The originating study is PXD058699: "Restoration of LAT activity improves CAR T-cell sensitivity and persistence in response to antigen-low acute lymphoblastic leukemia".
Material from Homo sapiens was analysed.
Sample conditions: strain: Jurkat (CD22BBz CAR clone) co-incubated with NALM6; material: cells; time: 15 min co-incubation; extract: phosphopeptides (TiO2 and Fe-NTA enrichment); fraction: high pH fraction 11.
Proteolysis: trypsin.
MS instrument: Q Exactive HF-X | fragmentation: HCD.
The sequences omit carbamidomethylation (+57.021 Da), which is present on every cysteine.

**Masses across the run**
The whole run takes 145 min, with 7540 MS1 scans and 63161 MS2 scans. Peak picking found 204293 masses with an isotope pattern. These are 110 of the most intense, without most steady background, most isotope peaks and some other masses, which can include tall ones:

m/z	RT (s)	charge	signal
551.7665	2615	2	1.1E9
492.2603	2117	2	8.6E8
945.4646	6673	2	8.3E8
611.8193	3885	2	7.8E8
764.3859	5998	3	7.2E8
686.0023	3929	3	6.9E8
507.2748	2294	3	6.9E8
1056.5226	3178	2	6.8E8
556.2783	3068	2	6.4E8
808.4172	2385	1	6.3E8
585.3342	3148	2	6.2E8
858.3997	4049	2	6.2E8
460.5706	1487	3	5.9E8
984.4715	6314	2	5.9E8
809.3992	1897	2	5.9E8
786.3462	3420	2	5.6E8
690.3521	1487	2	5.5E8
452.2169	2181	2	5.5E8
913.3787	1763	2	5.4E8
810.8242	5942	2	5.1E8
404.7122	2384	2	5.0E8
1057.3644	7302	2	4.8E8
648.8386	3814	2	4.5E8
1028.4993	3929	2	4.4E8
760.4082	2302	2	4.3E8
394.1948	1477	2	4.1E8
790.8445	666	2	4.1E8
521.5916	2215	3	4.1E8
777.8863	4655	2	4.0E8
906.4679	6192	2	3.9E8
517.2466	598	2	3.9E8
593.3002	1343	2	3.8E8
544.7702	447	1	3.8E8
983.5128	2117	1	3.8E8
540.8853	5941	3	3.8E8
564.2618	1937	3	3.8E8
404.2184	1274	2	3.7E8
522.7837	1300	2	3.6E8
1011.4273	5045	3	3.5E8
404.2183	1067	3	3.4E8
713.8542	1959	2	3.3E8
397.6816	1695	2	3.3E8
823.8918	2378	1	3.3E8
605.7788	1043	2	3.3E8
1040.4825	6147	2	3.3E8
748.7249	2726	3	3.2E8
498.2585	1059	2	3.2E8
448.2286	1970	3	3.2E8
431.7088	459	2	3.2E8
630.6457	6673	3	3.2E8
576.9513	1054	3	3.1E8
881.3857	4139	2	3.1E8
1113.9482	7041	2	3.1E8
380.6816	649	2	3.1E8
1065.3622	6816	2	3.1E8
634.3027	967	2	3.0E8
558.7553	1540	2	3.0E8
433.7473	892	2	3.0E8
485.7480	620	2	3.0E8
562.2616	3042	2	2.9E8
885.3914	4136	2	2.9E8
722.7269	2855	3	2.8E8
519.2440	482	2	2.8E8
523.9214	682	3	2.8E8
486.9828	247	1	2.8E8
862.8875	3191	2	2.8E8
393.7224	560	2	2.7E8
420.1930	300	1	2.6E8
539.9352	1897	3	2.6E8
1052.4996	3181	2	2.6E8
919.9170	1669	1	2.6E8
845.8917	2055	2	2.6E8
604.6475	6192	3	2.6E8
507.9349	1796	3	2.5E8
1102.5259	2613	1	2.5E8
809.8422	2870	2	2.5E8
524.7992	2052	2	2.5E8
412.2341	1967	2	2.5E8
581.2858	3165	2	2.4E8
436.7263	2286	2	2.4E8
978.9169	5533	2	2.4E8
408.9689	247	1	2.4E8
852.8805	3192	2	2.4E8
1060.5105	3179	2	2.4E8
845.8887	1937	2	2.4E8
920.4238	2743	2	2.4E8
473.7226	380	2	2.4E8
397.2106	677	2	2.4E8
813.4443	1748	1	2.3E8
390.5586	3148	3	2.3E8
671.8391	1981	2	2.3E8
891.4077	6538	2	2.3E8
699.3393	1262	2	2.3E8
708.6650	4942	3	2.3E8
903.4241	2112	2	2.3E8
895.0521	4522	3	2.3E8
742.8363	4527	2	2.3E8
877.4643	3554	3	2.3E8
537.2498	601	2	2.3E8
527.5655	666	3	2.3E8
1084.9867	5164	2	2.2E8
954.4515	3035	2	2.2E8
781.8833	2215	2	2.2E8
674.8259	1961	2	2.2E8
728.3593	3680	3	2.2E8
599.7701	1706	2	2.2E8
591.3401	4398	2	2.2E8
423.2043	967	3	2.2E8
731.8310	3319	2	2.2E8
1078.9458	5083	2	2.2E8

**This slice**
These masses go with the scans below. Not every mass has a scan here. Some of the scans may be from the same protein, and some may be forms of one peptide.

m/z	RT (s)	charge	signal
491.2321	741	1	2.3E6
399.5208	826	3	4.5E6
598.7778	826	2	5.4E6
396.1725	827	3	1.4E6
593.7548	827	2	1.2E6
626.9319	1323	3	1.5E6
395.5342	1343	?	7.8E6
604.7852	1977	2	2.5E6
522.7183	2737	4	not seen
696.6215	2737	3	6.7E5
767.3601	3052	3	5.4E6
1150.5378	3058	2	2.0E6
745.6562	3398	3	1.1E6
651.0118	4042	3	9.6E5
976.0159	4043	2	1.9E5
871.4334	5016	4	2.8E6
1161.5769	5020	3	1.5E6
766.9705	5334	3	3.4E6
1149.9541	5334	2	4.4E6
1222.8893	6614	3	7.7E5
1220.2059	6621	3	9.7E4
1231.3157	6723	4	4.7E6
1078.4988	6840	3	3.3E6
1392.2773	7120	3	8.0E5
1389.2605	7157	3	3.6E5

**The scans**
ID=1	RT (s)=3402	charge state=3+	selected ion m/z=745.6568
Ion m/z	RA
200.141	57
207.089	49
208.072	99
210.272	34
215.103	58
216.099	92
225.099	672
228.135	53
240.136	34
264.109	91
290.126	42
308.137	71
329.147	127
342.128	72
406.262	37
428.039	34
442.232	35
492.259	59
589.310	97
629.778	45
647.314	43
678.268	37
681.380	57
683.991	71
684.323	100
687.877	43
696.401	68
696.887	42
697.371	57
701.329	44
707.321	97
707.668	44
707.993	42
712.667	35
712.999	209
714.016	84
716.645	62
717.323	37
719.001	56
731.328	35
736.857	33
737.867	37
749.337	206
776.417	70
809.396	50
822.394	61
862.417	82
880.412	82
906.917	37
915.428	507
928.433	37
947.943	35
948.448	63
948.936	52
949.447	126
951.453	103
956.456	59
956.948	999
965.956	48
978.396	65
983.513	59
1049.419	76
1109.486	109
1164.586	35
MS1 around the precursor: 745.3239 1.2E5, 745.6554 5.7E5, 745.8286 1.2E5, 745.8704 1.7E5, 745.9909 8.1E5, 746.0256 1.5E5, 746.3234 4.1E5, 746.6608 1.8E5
Identified fragments:
  207.089 b2-H2O
  225.099 b2
  308.137 b3-H3PO4
  589.310 y5
  678.268 b11-H2O 2+
  712.999 precursor-H3PO4 3+
  716.645 y17 3+
  731.328 y6-H2O
  749.337 y6
  822.394 y13 2+
  862.417 y7
  906.917 y15-NH3 2+
  915.428 y15 2+
  949.447 y8
  956.948 y16-H3PO4 2+
  1109.486 y9
Sequence: SHT[Phospho]GER[Label:13C(6)]PFQCSLCSYASR[Label:13C(6)], 90%

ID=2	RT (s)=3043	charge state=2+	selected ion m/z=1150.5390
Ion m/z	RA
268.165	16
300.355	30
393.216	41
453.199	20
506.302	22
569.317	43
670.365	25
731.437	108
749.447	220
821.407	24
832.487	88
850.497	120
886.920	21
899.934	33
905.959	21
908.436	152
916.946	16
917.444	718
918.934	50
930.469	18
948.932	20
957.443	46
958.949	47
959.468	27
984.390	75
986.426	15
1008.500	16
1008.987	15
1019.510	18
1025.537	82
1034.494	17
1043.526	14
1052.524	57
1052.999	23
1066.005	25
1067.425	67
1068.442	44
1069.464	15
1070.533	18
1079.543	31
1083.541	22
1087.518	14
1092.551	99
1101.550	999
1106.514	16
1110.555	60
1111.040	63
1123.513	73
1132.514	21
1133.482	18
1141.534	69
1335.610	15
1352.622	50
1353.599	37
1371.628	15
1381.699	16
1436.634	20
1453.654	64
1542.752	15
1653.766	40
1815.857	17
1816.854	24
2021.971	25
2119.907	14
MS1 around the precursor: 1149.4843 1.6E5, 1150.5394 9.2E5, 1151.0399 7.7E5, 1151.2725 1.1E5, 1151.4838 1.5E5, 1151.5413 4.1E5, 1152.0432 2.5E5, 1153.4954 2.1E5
Identified fragments:
  268.165 b3-H2O
  393.216 y3
  453.199 int. PPEE
  569.317 int. PPR[Label:13C(6)]PD
  731.437 y6-H2O
  749.447 y6
  821.407 b8-H3PO4
  832.487 y7-H2O
  850.497 y7
  908.436 b9-H3PO4
  917.444 y16 2+
  958.949 y17-H3PO4 2+
  1008.500 y18-H3PO4 2+
  1101.550 precursor-H3PO4 2+
  1141.534 precursor-H2O 2+
  1352.622 b13-H3PO4
  1381.699 y12
  1453.654 b14-H3PO4
  1815.857 y16-H2O
  1816.854 y16-NH3
  2021.971 b19-H3PO4
  2119.907 b19
Sequence: VSVT[Phospho]PPEESQNSDTPPR[Label:13C(6)]PDR[Label:13C(6)], 60% or VSVTPPEESQNSDT[Phospho]PPR[Label:13C(6)]PDR[Label:13C(6)], 20% or VSVTPPEESQNS[Phospho]DTPPR[Label:13C(6)]PDR[Label:13C(6)], 5%

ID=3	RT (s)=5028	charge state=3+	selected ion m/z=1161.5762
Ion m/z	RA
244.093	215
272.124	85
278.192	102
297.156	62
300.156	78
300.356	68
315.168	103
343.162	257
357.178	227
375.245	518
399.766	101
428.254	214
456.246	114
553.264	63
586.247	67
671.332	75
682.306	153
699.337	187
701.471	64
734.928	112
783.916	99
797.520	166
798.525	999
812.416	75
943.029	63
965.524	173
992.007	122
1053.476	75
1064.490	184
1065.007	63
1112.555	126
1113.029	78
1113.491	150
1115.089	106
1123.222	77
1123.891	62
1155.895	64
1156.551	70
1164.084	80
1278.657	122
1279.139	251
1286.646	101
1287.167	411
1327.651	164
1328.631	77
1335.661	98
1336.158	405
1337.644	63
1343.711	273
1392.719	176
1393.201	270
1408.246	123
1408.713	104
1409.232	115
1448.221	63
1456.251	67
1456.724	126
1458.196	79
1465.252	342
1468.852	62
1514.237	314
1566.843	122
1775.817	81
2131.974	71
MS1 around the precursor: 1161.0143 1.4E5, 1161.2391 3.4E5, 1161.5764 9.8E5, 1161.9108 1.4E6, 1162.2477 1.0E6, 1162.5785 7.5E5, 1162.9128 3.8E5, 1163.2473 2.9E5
Identified fragments:
  244.093 int. NE
  272.124 int. DGV
  278.192 y2
  300.156 b3
  343.162 int. VNE
  357.178 b4
  375.245 y3
  399.766 y7 2+
  428.254 a5
  456.246 b5
  553.264 b6-NH3
  682.306 b7-NH3
  699.337 b7
  701.471 y6
  734.928 y13-H3PO4 2+
  783.916 y13 2+
  798.525 y7
  812.416 b8
  943.029 y17-H3PO4 2+
  965.524 y8
  992.007 y17 2+
  1155.895 precursor-NH3 3+
  1156.551 b11
  1164.084 y20 2+
  1279.139 y22 2+
  1287.167 y23-H3PO4 2+
  1327.651 y23-NH3 2+
  1336.158 y23 2+
  1343.711 y24-H3PO4 2+
  1448.221 y25-H2O 2+
  1465.252 y26-H3PO4 2+
  1468.852 y13-H3PO4
  1514.237 y26 2+
Sequence: IADGVNEINTENMVSSIEPEK[Label:2H(4)]QDS[Phospho]PPPK[Label:2H(4)]PPR[Label:13C(6)], 99%

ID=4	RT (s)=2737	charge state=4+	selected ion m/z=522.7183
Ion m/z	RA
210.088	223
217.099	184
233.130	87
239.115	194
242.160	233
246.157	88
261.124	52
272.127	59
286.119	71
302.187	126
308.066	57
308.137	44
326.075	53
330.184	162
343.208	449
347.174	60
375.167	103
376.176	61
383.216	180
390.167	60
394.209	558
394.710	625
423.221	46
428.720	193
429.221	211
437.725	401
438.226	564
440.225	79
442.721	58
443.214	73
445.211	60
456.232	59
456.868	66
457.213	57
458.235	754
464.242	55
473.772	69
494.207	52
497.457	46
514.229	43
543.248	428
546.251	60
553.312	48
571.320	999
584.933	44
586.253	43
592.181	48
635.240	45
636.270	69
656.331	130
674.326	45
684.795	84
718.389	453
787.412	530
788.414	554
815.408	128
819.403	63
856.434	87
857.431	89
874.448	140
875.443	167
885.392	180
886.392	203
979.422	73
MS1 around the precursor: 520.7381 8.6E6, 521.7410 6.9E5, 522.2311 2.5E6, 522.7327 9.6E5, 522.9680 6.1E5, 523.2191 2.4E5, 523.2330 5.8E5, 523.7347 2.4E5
Identified fragments:
  239.115 b2
  246.157 y2
  272.127 y4 2+
  308.137 b3-H3PO4
  383.216 y3
  456.868 y10 3+
  497.457 y15 4+
  543.248 y4
  586.253 b10-H3PO4 2+
  592.181 b5
  635.240 b10 2+
  636.270 y9 2+
  656.331 y5
  684.795 y10 2+
  819.403 y6
  979.422 y7
Sequence: THS[Phospho]GEKPYECYICHAR, 80% or T[Phospho]HSGEKPYECYICHAR, 10%

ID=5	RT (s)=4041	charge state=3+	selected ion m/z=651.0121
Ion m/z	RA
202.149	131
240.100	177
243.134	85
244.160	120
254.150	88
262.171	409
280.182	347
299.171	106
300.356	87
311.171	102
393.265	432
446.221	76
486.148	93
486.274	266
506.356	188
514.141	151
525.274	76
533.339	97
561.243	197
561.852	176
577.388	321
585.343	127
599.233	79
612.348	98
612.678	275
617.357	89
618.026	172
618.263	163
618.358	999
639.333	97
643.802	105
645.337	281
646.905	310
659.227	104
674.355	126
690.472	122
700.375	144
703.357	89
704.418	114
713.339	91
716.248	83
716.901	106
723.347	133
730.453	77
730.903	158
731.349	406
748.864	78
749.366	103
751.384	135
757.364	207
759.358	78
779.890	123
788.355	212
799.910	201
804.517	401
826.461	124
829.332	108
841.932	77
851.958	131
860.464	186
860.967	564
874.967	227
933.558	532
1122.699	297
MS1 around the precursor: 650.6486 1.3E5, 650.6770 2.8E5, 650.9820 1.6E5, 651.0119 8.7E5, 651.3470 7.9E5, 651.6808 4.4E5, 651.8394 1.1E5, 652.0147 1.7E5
Identified fragments:
  202.149 b2-H3PO4
  243.134 int. LE
  262.171 y2-H2O
  280.182 y2
  299.171 int. NLA
  393.265 y3
  446.221 b4-H3PO4
  506.356 y4
  525.274 b10-H3PO4 2+
  533.339 y9 2+
  561.243 b5-H3PO4
  561.852 y10 2+
  577.388 y5
  618.263 b6-H3PO4
  618.358 precursor-H3PO4 3+
  645.337 precursor-NH3 3+
  646.905 y12 2+
  659.227 b5
  674.355 b13-H3PO4 2+
  690.472 y6
  704.418 y13 2+
  716.248 b6
  723.347 b13 2+
  730.903 b14-H3PO4 2+
  731.349 b7-H3PO4
  779.890 b14 2+
  804.517 y7
  826.461 y15 2+
  829.332 b7
  851.958 b16-H3PO4 2+
  860.967 y16-H3PO4 2+
  933.558 y8
  1122.699 y10
Sequence: K[Label:2H(4)]S[Phospho]EDDGIGK[Label:2H(4)]ENLAILEK[Label:2H(4)], 99%

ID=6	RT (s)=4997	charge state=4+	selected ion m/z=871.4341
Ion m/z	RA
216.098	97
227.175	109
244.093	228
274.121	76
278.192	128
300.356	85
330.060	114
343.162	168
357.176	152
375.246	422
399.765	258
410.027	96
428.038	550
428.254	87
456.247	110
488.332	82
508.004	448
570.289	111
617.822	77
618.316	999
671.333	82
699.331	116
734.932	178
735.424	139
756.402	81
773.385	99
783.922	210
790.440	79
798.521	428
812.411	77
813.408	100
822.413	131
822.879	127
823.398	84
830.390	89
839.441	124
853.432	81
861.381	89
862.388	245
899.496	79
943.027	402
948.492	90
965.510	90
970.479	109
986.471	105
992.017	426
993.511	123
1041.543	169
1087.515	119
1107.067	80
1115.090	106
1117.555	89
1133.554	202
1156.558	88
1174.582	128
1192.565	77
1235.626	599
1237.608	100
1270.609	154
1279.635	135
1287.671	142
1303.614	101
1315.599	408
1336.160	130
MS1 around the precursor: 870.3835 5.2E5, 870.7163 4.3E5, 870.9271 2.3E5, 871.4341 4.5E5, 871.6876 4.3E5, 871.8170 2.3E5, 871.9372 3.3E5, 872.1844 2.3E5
Same neutral mass as scan 3, in a different charge state. Recurring here: that scan's y2, y3, y7, y7 2+, y8, y13 2+, y17 2+ and y23 2+.
Identified fragments:
  244.093 int. ADG
  278.192 y2
  343.162 int. VNE
  357.176 b4
  375.246 y3
  399.765 y7 2+
  428.254 a5
  456.247 b5
  570.289 b6
  671.333 a7
  699.331 b7
  734.932 y13-H3PO4 2+
  783.922 y13 2+
  798.521 y7
  812.411 b8
  839.441 y14-H2O 2+
  899.496 y16-H3PO4 2+
  943.027 y17-H3PO4 2+
  948.492 y16 2+
  965.510 y8
  992.017 y17 2+
  1041.543 y18 2+
  1107.067 y19 2+
  1115.090 y20-H3PO4 2+
  1156.558 b11
  1270.609 b12
  1336.160 y23 2+
Sequence: IADGVNEINTENMVSSIEPEK[Label:2H(4)]QDS[Phospho]PPPK[Label:2H(4)]PPR[Label:13C(6)], 99%

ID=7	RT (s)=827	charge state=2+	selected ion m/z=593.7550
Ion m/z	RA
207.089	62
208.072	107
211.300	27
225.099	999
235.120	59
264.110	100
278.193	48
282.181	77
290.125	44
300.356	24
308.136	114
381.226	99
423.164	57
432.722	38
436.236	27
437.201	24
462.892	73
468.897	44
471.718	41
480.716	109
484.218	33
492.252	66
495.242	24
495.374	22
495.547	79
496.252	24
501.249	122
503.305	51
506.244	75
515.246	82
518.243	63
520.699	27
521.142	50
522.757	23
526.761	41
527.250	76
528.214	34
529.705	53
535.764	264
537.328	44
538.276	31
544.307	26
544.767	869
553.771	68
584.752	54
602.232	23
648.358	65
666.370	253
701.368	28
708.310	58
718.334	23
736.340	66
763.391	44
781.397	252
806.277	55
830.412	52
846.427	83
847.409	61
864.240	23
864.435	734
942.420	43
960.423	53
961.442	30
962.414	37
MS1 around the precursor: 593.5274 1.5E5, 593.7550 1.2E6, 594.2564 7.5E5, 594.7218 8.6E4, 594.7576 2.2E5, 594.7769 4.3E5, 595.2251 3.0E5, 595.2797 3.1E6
Identified fragments:
  207.089 b2-H2O
  225.099 b2
  235.120 int. PH
  308.136 b3-H3PO4
  381.226 y3
  423.164 b4-H3PO4
  432.722 y7-H3PO4 2+
  471.718 b8-H3PO4 2+
  501.249 y8-H3PO4 2+
  520.699 b8 2+
  521.142 b4
  537.328 y4
  544.767 precursor-H3PO4 2+
  584.752 precursor-H2O 2+
  648.358 y5-H2O
  666.370 y5
  708.310 b6-H3PO4
  763.391 y6-H2O
  781.397 y6
  806.277 b6
  864.435 y7-H3PO4
  942.420 b8-H3PO4
  962.414 y7
Sequence: SHT[Phospho]DERPHK, 99%

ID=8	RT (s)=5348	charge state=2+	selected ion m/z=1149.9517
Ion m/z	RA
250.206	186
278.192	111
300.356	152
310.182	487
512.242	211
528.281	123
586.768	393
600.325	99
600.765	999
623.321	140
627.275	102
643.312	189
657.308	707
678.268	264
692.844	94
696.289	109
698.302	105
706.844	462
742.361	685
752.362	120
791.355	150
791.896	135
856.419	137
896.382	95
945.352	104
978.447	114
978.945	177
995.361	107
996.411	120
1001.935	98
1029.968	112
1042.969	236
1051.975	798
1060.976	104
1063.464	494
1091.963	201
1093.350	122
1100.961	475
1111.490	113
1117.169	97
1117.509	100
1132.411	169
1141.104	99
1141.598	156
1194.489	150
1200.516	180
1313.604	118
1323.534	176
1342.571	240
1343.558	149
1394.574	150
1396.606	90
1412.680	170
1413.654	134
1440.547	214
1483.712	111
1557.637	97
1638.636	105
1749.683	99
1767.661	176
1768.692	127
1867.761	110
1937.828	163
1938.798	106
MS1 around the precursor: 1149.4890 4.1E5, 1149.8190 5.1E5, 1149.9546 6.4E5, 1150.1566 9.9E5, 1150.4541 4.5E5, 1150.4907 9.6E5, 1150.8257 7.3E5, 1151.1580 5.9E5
Identified fragments:
  310.182 y2
  512.242 y4
  528.281 b5-H2O
  627.275 y5
  696.289 y6-H3PO4
  945.352 y16-H3PO4 2+
  995.361 b17 2+
  1093.350 y9-H3PO4
  1100.961 precursor-H3PO4 2+
  1440.547 y12-H3PO4
Sequence: TPLSFTNPLHS[Phospho]DDS[Phospho]DSDER[Label:13C(6)], 90%

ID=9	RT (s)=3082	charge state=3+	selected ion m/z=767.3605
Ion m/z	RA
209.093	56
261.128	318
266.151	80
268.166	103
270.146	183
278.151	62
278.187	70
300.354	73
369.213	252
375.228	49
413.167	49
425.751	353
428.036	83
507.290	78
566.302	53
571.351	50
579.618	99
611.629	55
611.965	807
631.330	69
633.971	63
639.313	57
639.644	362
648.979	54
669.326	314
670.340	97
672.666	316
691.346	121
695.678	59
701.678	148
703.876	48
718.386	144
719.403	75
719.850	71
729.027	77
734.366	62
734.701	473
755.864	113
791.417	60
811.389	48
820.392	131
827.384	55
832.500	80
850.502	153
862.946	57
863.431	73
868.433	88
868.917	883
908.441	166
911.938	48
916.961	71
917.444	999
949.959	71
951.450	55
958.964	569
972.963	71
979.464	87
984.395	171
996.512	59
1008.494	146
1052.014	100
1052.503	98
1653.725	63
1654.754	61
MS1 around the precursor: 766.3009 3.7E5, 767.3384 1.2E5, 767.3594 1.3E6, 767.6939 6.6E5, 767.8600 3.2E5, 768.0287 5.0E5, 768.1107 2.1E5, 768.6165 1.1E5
Identified fragments:
  268.166 b3-H2O
  369.213 b4-H3PO4
  375.228 y6 2+
  425.751 y7 2+
  639.313 y11-NH3 2+
  691.346 y12 2+
  734.701 precursor-H3PO4 3+
  755.864 y13 2+
  811.389 y14-H2O 2+
  820.392 y14 2+
  850.502 y7
  868.917 y15 2+
  908.441 b9-H3PO4
  917.444 y16 2+
  958.964 y17-H3PO4 2+
  1008.494 y18-H3PO4 2+
  1052.014 y19-H3PO4 2+
Sequence: VSVT[Phospho]PPEESQNSDTPPR[Label:13C(6)]PDR[Label:13C(6)], 99%

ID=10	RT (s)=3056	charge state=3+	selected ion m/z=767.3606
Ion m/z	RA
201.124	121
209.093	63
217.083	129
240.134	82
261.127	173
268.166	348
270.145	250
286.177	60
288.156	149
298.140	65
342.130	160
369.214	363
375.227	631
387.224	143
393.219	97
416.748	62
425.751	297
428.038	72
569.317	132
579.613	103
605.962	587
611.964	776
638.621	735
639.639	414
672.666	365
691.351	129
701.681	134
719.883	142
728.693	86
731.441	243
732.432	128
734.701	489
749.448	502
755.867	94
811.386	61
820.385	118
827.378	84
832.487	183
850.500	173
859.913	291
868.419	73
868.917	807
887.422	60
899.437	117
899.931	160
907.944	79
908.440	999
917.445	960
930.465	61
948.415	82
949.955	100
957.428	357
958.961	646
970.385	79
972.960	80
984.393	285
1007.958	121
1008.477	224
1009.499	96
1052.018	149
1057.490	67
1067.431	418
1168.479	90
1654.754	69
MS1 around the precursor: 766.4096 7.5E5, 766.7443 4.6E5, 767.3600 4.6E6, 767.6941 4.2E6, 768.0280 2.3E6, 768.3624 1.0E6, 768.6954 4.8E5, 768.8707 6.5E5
The same precursor as scan 9 and at about the same time. The peaks in common include that scan's y6 2+, y7, y7 2+, y12 2+, y13 2+, y14 2+, y15 2+ and y16 2+.
Identified fragments:
  217.083 int. ES
  268.166 b3-H2O
  286.177 b3
  369.214 b4-H3PO4
  375.227 y6 2+
  393.219 y3
  416.748 y7-H2O 2+
  425.751 y7 2+
  569.317 int. PPR[Label:13C(6)]PD
  691.351 y12 2+
  731.441 y6-H2O
  732.432 y6-NH3
  734.701 precursor-H3PO4 3+
  749.448 y6
  755.867 y13 2+
  811.386 y14-H2O 2+
  820.385 y14 2+
  832.487 y7-H2O
  850.500 y7
  859.913 y15-H2O 2+
  868.917 y15 2+
  908.440 b9-H3PO4
  917.445 y16 2+
  958.961 y17-H3PO4 2+
  1007.958 y17 2+
  1052.018 y19-H3PO4 2+
  1057.490 y18 2+
Sequence: VSVT[Phospho]PPEESQNSDTPPR[Label:13C(6)]PDR[Label:13C(6)], 65% or VSVTPPEESQNS[Phospho]DTPPR[Label:13C(6)]PDR[Label:13C(6)], 25% or VSVTPPEESQNSDT[Phospho]PPR[Label:13C(6)]PDR[Label:13C(6)], 5%

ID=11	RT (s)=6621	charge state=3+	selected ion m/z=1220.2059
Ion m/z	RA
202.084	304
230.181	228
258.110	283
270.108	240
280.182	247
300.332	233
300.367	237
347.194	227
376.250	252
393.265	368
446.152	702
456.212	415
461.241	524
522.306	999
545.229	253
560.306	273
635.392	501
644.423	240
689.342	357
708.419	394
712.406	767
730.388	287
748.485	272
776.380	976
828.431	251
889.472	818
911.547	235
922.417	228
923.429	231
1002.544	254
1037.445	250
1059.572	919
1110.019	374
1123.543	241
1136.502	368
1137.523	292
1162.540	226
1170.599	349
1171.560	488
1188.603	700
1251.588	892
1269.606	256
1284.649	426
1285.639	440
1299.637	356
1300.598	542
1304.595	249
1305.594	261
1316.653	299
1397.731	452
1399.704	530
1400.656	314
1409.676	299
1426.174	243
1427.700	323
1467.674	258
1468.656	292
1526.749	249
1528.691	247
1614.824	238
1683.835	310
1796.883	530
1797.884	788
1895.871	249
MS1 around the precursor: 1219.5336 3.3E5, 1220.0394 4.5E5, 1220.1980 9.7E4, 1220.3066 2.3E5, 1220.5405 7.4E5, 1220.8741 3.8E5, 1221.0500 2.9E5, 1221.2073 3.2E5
Identified fragments:
  347.194 y3
  461.241 y4
  560.306 y5
  689.342 y6
  776.380 y7
  889.472 y8
  922.417 b8
  1002.544 y9
  1037.445 b9
  1059.572 y10
  1136.502 b10
  1170.599 y11-H2O
  1188.603 y11
  1299.637 y12-NH3
  1304.595 b12-H3PO4
  1305.594 b12-H3PO4 13C
  1316.653 y12
  1427.700 y13-NH3
  1467.674 b13-H3PO4
Sequence: YTEEGKDVDVS[Phospho]VYDFEEEQQEGLLSEVNAEK, 95%

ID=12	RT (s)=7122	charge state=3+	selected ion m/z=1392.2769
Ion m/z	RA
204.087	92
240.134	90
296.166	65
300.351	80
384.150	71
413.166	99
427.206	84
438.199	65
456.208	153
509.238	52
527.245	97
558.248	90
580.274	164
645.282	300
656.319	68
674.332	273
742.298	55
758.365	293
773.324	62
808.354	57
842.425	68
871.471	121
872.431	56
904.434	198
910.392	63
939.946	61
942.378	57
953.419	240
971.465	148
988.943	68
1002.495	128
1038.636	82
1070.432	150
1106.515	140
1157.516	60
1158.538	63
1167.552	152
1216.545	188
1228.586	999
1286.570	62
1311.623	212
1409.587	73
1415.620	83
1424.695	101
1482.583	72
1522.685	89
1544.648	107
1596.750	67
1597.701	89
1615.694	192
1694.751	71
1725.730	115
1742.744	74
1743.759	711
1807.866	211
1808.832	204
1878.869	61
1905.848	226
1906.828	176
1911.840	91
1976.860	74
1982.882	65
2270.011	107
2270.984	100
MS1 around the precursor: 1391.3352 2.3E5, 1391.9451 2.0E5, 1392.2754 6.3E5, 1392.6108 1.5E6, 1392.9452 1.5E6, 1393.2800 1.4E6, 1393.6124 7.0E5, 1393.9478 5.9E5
Identified fragments:
  240.134 int. PAA
  296.166 y2
  384.150 int. PNGD
  413.166 int. EPDA
  427.206 y3
  456.208 int. PAATD
  527.245 int. PAATDA
  558.248 y4
  645.282 y5
  656.319 b6-H2O
  674.332 b6
  758.365 y6
  808.354 b15 2+
  842.425 b8
  904.434 y16-H3PO4 2+
  939.946 y17-H3PO4 2+
  953.419 y16 2+
  971.465 b9
  988.943 y17 2+
  1002.495 y8
  1157.516 b11
  1167.552 y22-H3PO4 2+
  1216.545 y22 2+
  1228.586 y10
  1286.570 b12
  1311.623 y11-H3PO4
  1409.587 y11
  1415.620 b13
  1424.695 y12-H3PO4
  1522.685 y12
  1544.648 b14
  1596.750 y14-H3PO4
  1597.701 b15-H2O
  1615.694 b15
  1694.751 y14
  1725.730 b16-H2O
  1742.744 y32-NH3 2+
  1743.759 b16
  1807.866 y16-H3PO4
  1878.869 y17-H3PO4
  1905.848 y16
  1911.840 b18
  1976.860 y17
  1982.882 b19
  2270.011 b22
Sequence: K[Label:2H(4)]EPDAEPAEGEEEEAQPAATDAPNGDLT[Phospho]PEMILSMMDR[Label:13C(6)], 99%

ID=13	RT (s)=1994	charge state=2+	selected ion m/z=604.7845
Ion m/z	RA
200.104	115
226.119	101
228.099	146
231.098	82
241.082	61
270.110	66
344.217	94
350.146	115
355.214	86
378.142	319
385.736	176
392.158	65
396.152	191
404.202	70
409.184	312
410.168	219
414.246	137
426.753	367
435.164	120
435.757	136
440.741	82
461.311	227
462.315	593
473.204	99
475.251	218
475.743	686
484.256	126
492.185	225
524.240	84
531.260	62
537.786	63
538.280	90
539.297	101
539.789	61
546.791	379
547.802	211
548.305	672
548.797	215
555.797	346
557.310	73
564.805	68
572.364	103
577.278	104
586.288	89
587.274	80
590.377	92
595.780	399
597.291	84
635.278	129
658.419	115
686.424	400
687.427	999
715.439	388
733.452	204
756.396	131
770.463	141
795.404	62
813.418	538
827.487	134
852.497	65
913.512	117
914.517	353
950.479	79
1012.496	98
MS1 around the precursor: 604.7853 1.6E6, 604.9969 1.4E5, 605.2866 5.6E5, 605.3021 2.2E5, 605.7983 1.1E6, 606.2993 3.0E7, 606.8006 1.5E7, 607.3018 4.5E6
Identified fragments:
  378.142 b3-H2O
  396.152 b3
  435.164 b4-H2O
  555.797 precursor-H3PO4 2+
  595.780 precursor-H2O 2+
  756.396 y6
  813.418 y7
Sequence: T[Phospho]LTGHLPMMK, 60% or another sequence or form, 40%

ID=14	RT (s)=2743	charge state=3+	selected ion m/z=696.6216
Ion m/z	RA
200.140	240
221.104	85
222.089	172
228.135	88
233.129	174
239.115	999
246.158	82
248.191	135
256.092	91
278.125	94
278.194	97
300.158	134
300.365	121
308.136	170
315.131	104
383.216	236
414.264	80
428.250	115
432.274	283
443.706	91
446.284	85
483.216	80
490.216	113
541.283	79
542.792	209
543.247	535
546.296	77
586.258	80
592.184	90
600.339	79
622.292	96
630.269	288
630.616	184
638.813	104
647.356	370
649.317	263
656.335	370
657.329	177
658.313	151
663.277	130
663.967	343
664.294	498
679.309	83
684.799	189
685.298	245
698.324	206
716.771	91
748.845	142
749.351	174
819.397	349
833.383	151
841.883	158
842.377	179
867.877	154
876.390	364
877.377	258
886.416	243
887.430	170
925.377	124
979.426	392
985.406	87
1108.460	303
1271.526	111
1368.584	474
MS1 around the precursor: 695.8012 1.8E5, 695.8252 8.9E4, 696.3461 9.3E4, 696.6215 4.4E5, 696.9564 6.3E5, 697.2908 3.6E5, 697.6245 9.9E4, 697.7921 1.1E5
Identified fragments:
  221.104 b2-H2O
  239.115 b2
  246.158 y2
  308.136 b3-H3PO4
  383.216 y3
  490.216 y7 2+
  543.247 y4
  592.184 b5
  622.292 b6-H3PO4
  656.335 y5
  663.967 precursor-H3PO4 3+
  684.799 y10 2+
  685.298 y10 2+ 13C
  716.771 b11 2+
  748.845 y11 2+
  749.351 y11 2+ 13C
  819.397 y6
  841.883 y13 2+
  876.390 y14-H3PO4 2+
  925.377 y14 2+
  979.426 y7
  985.406 y15-NH3 2+
  1108.460 y8
  1271.526 y9
  1368.584 y10
Sequence: THS[Phospho]GEKPYECYICHAR, 99%

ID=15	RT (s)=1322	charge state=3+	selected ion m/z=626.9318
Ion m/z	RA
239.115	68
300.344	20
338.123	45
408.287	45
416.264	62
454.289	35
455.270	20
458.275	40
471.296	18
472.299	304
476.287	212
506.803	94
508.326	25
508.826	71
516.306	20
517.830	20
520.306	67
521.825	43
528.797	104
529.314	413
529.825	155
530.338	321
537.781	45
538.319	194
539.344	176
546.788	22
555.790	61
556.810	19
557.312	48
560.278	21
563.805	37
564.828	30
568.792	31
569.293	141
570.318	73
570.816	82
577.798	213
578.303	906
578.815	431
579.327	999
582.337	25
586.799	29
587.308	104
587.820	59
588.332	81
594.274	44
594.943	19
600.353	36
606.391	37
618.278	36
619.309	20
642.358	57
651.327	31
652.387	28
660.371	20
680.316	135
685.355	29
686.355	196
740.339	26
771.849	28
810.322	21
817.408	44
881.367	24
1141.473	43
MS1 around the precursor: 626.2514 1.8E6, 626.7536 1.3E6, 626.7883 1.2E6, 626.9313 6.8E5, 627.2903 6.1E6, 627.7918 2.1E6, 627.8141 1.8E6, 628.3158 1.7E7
Identified fragments:
  239.115 b2
  594.274 precursor-H3PO4 3+
  771.849 y13-H3PO4 2+
  810.322 y6
  881.367 y7
  1141.473 y9
Sequence: THT[Phospho]GEK[Label:2H(4)]PYACSHCDK[Label:2H(4)], 35% or another sequence or form, 65%

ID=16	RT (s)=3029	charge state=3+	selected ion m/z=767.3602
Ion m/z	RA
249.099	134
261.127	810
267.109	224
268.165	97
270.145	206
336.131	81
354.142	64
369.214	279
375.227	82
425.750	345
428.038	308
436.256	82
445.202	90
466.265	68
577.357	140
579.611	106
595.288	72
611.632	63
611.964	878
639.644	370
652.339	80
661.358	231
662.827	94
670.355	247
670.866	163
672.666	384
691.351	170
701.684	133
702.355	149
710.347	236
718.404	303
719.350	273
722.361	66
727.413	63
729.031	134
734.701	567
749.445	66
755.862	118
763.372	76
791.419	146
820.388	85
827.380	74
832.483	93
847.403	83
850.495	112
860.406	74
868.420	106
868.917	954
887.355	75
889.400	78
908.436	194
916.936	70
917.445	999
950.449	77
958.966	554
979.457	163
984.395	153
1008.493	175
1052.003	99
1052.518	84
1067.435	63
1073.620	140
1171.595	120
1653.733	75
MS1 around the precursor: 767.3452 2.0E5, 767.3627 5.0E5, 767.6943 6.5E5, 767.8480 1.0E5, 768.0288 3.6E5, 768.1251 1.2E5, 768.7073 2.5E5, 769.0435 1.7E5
The same precursor as scan 9. Shared peaks include that scan's y6 2+, y7, y7 2+, y12 2+, y13 2+, y14 2+, y15 2+ and y16 2+.
Identified fragments:
  268.165 b3-H2O
  369.214 b4-H3PO4
  375.227 y6 2+
  425.750 y7 2+
  466.265 b5-H3PO4
  691.351 y12 2+
  734.701 precursor-H3PO4 3+
  749.445 y6
  755.862 y13 2+
  820.388 y14 2+
  832.483 y7-H2O
  850.495 y7
  860.406 y15-NH3 2+
  868.917 y15 2+
  908.436 b9-H3PO4
  917.445 y16 2+
  958.966 y17-H3PO4 2+
  1008.493 y18-H3PO4 2+
  1052.003 y19-H3PO4 2+
Sequence: VSVT[Phospho]PPEESQNSDTPPR[Label:13C(6)]PDR[Label:13C(6)], 99%

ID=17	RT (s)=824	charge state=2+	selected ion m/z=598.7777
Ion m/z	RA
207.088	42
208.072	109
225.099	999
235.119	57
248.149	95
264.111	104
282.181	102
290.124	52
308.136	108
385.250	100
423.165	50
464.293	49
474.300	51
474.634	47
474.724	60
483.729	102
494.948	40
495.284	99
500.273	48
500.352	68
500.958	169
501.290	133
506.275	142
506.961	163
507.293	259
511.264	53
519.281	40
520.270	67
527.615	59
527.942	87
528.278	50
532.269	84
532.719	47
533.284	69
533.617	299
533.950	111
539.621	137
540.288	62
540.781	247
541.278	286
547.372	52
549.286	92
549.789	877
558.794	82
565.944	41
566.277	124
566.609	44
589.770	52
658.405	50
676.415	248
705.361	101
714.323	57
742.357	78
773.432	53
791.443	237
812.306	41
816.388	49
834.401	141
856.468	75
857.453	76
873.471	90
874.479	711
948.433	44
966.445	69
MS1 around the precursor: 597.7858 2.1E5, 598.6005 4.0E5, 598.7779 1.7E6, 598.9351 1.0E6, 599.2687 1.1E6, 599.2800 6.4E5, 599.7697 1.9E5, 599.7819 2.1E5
Against scan 7, the neutral mass is about 10.05 Da heavier. Recurring here: that scan's b2. Moved by the same mass: scan 7's y4 to 547.372, y5 to 676.415, y6 to 791.443.
Identified fragments:
  207.088 b2-H2O
  225.099 b2
  235.119 int. PH
  308.136 b3-H3PO4
  385.250 y3
  423.165 b4-H3PO4
  474.724 b8-H3PO4 2+
  506.275 y8-H3PO4 2+
  547.372 y4
  549.789 precursor-H3PO4 2+
  589.770 precursor-H2O 2+
  658.405 y5-H2O
  676.415 y5
  714.323 b6-H3PO4
  773.432 y6-H2O
  791.443 y6
  812.306 b6
  874.479 y7-H3PO4
  948.433 b8-H3PO4
Sequence: SHT[Phospho]DER[Label:13C(6)]PHK[Label:2H(4)], 99%

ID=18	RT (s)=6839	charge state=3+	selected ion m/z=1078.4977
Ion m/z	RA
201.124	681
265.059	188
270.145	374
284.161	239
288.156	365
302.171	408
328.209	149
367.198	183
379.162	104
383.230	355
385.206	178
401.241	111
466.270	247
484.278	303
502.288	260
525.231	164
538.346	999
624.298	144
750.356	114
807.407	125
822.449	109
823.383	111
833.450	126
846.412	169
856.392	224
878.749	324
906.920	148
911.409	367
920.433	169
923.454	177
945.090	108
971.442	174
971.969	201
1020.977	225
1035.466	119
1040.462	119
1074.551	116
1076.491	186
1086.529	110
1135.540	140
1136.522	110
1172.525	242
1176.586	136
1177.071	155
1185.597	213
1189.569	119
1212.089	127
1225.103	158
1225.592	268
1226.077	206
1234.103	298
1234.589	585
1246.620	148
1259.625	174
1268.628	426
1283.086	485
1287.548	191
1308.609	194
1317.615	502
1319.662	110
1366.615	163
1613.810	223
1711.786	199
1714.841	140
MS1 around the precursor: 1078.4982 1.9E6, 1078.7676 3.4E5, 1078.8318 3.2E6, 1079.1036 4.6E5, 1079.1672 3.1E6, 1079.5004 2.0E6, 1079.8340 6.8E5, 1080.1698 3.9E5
Identified fragments:
  201.124 b2
  265.059 int. PS[Phospho]
  270.145 b3-H2O
  284.161 int. SLT-H2O
  288.156 b3
  302.171 int. SLT
  328.209 y2
  383.230 b4-H2O
  401.241 b4
  484.278 b5-H2O
  502.288 b5
  538.346 y4
  750.356 y12 2+
  807.407 y14-H3PO4 2+
  856.392 y14 2+
  906.920 y15 2+
  920.433 y7
  971.442 y16 2+
  1020.977 y17 2+
  1035.466 y8
  1074.551 y9-H3PO4
  1076.491 y18-NH3 2+
  1135.540 y19 2+
  1172.525 y9
  1185.597 y21-H3PO4 2+
  1189.569 y10-H3PO4
  1226.077 y21-NH3 2+
  1234.589 y21 2+
  1287.548 y10
  1317.615 y23-H3PO4 2+
  1366.615 y23 2+
  1613.810 y14-H3PO4
  1711.786 y14
  1714.841 y15-H3PO4
Sequence: TVSLTPS[Phospho]PTTQVETPDLVDHDNTS[Phospho]PLFR[Label:13C(6)], 90% or TVSLTPS[Phospho]PTTQVETPDLVDHDNT[Phospho]SPLFR[Label:13C(6)], 5%

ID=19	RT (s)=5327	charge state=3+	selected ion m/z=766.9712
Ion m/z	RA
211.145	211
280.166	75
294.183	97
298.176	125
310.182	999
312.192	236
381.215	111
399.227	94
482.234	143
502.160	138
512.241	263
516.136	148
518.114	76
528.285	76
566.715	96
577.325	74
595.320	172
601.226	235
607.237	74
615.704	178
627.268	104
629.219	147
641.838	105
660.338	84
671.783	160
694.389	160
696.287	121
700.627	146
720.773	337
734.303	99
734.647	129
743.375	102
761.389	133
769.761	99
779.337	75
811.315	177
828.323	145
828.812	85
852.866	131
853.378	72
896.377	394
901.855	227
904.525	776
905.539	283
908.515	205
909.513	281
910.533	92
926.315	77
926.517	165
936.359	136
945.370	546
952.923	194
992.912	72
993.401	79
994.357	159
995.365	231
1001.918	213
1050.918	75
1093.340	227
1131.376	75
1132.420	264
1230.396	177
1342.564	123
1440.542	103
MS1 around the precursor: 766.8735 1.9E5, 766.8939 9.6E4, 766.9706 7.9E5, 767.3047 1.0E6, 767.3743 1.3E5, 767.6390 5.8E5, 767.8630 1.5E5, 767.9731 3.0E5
The same neutral mass as scan 8, in a different charge state and at about the same time. The peaks in common include scan 8's b17 2+, y2, y4 and y5.
Identified fragments:
  211.145 int. PL
  280.166 int. PLS-H2O
  294.183 b3-H2O
  298.176 int. PLS
  310.182 y2
  312.192 b3
  381.215 b4-H2O
  399.227 b4
  512.241 y4
  528.285 b5-H2O
  615.704 y10-H3PO4 2+
  627.268 y5
  660.338 int. PLSFTN
  696.287 y6-H3PO4
  720.773 y12-H3PO4 2+
  734.303 precursor-H3PO4 3+
  743.375 b7-H2O
  761.389 b7
  769.761 y12 2+
  811.315 y7-H3PO4
  828.323 y14-H3PO4 2+
  901.855 y15-H3PO4 2+
  945.370 y16-H3PO4 2+
  994.357 y16 2+
  995.365 b17 2+
  1001.918 y17-H3PO4 2+
  1093.340 y9-H3PO4
  1230.396 y10-H3PO4
  1440.542 y12-H3PO4
Sequence: TPLSFTNPLHS[Phospho]DDS[Phospho]DSDER[Label:13C(6)], 99%

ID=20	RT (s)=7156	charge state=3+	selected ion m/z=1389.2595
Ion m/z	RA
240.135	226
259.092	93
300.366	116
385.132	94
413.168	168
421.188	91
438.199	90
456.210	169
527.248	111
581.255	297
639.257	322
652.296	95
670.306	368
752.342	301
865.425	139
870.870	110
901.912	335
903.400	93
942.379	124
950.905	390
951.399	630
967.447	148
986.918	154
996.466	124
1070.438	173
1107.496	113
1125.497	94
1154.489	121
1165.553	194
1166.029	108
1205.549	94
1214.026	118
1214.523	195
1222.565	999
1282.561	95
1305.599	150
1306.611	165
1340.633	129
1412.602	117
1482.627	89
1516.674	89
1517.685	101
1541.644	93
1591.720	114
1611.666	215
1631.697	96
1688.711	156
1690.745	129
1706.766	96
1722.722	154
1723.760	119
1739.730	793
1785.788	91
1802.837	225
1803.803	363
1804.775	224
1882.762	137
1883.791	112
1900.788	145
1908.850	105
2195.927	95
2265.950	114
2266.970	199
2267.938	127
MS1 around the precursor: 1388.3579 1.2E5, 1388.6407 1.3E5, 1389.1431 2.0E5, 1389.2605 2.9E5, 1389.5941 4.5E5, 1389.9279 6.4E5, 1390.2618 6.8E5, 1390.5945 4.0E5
Identified fragments:
  240.135 b2-H2O
  259.092 int. EE
  413.168 int. EPDA
  421.188 y3
  456.210 int. PAATD
  527.248 int. PAATDA
  581.255 int. PDAEPA
  639.257 y5
  652.296 b6-H2O
  670.306 b6
  752.342 y6
  865.425 y7
  901.912 y16-H3PO4 2+
  942.379 y16-NH3 2+
  950.905 y16 2+
  951.399 y16 2+ 13C
  967.447 b9
  996.466 y8
  1107.496 y9-H2O
  1125.497 y9
  1205.549 y10-NH3
  1214.026 y22 2+
  1214.523 y22 2+ 13C
  1222.565 y10
  1282.561 b12
  1305.599 y11-H3PO4
  1306.611 y11-H3PO4 13C
  1516.674 y12
  1517.685 y12 13C
  1611.666 b15
  1631.697 y13
  1688.711 y14
  1722.722 b16-NH3
  1739.730 b16
  1802.837 y16-H3PO4
  1882.762 y16-H2O
  1883.791 y16-NH3
  1900.788 y16
  2265.950 b22
  2266.970 b22 13C
Sequence: KEPDAEPAEGEEEEAQPAATDAPN[Deamidated]GDLT[Phospho]PEMILSMMDR, 90%

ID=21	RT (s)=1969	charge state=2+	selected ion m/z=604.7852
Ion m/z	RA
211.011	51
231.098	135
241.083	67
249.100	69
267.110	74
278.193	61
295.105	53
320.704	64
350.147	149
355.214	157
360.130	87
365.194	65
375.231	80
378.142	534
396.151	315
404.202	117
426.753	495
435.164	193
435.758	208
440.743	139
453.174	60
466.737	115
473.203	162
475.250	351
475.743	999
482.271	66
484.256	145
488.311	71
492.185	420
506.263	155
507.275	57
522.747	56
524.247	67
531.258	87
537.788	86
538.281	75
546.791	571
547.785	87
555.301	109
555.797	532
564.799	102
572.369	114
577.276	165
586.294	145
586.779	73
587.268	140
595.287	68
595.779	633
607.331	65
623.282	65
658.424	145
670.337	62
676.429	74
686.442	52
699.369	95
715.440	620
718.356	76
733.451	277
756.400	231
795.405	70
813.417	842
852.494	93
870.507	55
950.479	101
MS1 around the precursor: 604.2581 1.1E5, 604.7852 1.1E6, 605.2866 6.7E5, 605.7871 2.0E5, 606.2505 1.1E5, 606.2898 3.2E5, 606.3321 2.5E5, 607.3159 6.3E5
Identified fragments:
  267.110 a2
  295.105 b2
  378.142 b3-H2O
  396.151 b3
  435.164 b4-H2O
  453.174 b4
  555.797 precursor-H3PO4 2+
  595.779 precursor-H2O 2+
  756.400 y6
  813.417 y7
Sequence: T[Phospho]LTGHLPMMK, 75% or another sequence or form, 25%

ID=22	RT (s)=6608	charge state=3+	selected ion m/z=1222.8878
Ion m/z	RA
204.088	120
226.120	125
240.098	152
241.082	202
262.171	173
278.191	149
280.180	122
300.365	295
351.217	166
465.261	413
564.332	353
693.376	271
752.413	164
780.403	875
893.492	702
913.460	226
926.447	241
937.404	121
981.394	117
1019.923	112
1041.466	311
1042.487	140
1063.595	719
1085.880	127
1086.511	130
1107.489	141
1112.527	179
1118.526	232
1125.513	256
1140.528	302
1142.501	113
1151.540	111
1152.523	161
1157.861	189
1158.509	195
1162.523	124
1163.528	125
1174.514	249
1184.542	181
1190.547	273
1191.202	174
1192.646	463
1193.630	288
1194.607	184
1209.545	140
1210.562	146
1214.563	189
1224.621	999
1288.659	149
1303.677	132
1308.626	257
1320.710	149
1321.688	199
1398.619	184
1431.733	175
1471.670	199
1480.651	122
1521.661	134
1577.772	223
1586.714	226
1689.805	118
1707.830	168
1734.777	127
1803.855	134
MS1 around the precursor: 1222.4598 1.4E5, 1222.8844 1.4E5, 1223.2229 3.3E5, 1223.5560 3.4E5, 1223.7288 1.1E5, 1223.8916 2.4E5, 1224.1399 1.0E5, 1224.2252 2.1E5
Identified fragments:
  262.171 y2-H2O
  280.180 y2
  351.217 y3
  465.261 y4
  564.332 y5
  693.376 y6
  780.403 y7
  893.492 y8
  926.447 b8
  1041.466 b9
  1063.595 y10
  1140.528 b10
  1192.646 y11
  1209.545 b11-H3PO4
  1303.677 y12-NH3
  1308.626 b12-H3PO4
  1320.710 y12
  1431.733 y13-NH3
  1471.670 b13-H3PO4
  1577.772 y14
  1586.714 b14-H3PO4
  1689.805 y15-NH3
Sequence: YTEEGK[Label:2H(4)]DVDVS[Phospho]VYDFEEEQQEGLLSEVNAEK[Label:2H(4)], 98%

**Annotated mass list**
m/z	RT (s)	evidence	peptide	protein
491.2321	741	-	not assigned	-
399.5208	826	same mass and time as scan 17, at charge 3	SHT[Phospho]DER[Label:13C(6)]PHK[Label:2H(4)]	CTCF
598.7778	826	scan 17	SHT[Phospho]DER[Label:13C(6)]PHK[Label:2H(4)]	CTCF
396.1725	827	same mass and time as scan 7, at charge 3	SHT[Phospho]DERPHK	CTCF
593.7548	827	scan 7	SHT[Phospho]DERPHK	CTCF
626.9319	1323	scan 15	THT[Phospho]GEK[Label:2H(4)]PYACSHCDK[Label:2H(4)] (only a guess)	CTCF, if the peptide is right
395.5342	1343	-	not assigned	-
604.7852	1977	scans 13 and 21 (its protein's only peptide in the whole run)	T[Phospho]LTGHLPMMK (uncertain)	CTAGE15 (or a close relative), if the peptide is right (rests on one peptide)
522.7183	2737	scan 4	THS[Phospho]GEKPYECYICHAR (site uncertain)	CTCF
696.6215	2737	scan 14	THS[Phospho]GEKPYECYICHAR	CTCF
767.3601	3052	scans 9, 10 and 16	VSVT[Phospho]PPEESQNSDTPPR[Label:13C(6)]PDR[Label:13C(6)]	PTPN12
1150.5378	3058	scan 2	VSVT[Phospho]PPEESQNSDTPPR[Label:13C(6)]PDR[Label:13C(6)] (site uncertain)	PTPN12
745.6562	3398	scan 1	SHT[Phospho]GER[Label:13C(6)]PFQCSLCSYASR[Label:13C(6)]	CTCF
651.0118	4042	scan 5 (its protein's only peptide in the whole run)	K[Label:2H(4)]S[Phospho]EDDGIGK[Label:2H(4)]ENLAILEK[Label:2H(4)]	UBE2Q1 (rests on one peptide)
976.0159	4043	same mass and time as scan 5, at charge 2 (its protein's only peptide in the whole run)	K[Label:2H(4)]S[Phospho]EDDGIGK[Label:2H(4)]ENLAILEK[Label:2H(4)]	UBE2Q1 (rests on one peptide)
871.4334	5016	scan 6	IADGVNEINTENMVSSIEPEK[Label:2H(4)]QDS[Phospho]PPPK[Label:2H(4)]PPR[Label:13C(6)]	PTPN12
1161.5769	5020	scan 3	IADGVNEINTENMVSSIEPEK[Label:2H(4)]QDS[Phospho]PPPK[Label:2H(4)]PPR[Label:13C(6)]	PTPN12
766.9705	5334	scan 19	TPLSFTNPLHS[Phospho]DDS[Phospho]DSDER[Label:13C(6)]	PTPN12
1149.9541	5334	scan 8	TPLSFTNPLHS[Phospho]DDS[Phospho]DSDER[Label:13C(6)]	PTPN12
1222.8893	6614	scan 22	YTEEGK[Label:2H(4)]DVDVS[Phospho]VYDFEEEQQEGLLSEVNAEK[Label:2H(4)]	CTCF
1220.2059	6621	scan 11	YTEEGKDVDVS[Phospho]VYDFEEEQQEGLLSEVNAEK	CTCF
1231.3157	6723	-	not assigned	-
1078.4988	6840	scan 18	TVSLTPS[Phospho]PTTQVETPDLVDHDNTS[Phospho]PLFR[Label:13C(6)] (site uncertain)	PTPN12
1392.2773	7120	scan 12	K[Label:2H(4)]EPDAEPAEGEEEEAQPAATDAPNGDLT[Phospho]PEMILSMMDR[Label:13C(6)]	CTCF
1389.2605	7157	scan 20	KEPDAEPAEGEEEEAQPAATDAPN[Deamidated]GDLT[Phospho]PEMILSMMDR	CTCF

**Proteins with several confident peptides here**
- Scans 1, 4, 7, 11, 12, 14, 17, 20 and 22: 5 peptides of Transcriptional repressor CTCF (CTCF, P49711). These scans cover residues 214-244, 287-295, 372-389, 400-415 and 690-727 of its 727 residues. Scan 15 may belong here too.
- Scans 2, 3, 6, 8, 9, 10, 16, 18 and 19: 4 peptides of Tyrosine-protein phosphatase non-receptor type 12 (PTPN12, Q05209). These scans cover residues 309-339, 506-525 and 565-611 of its 780 residues.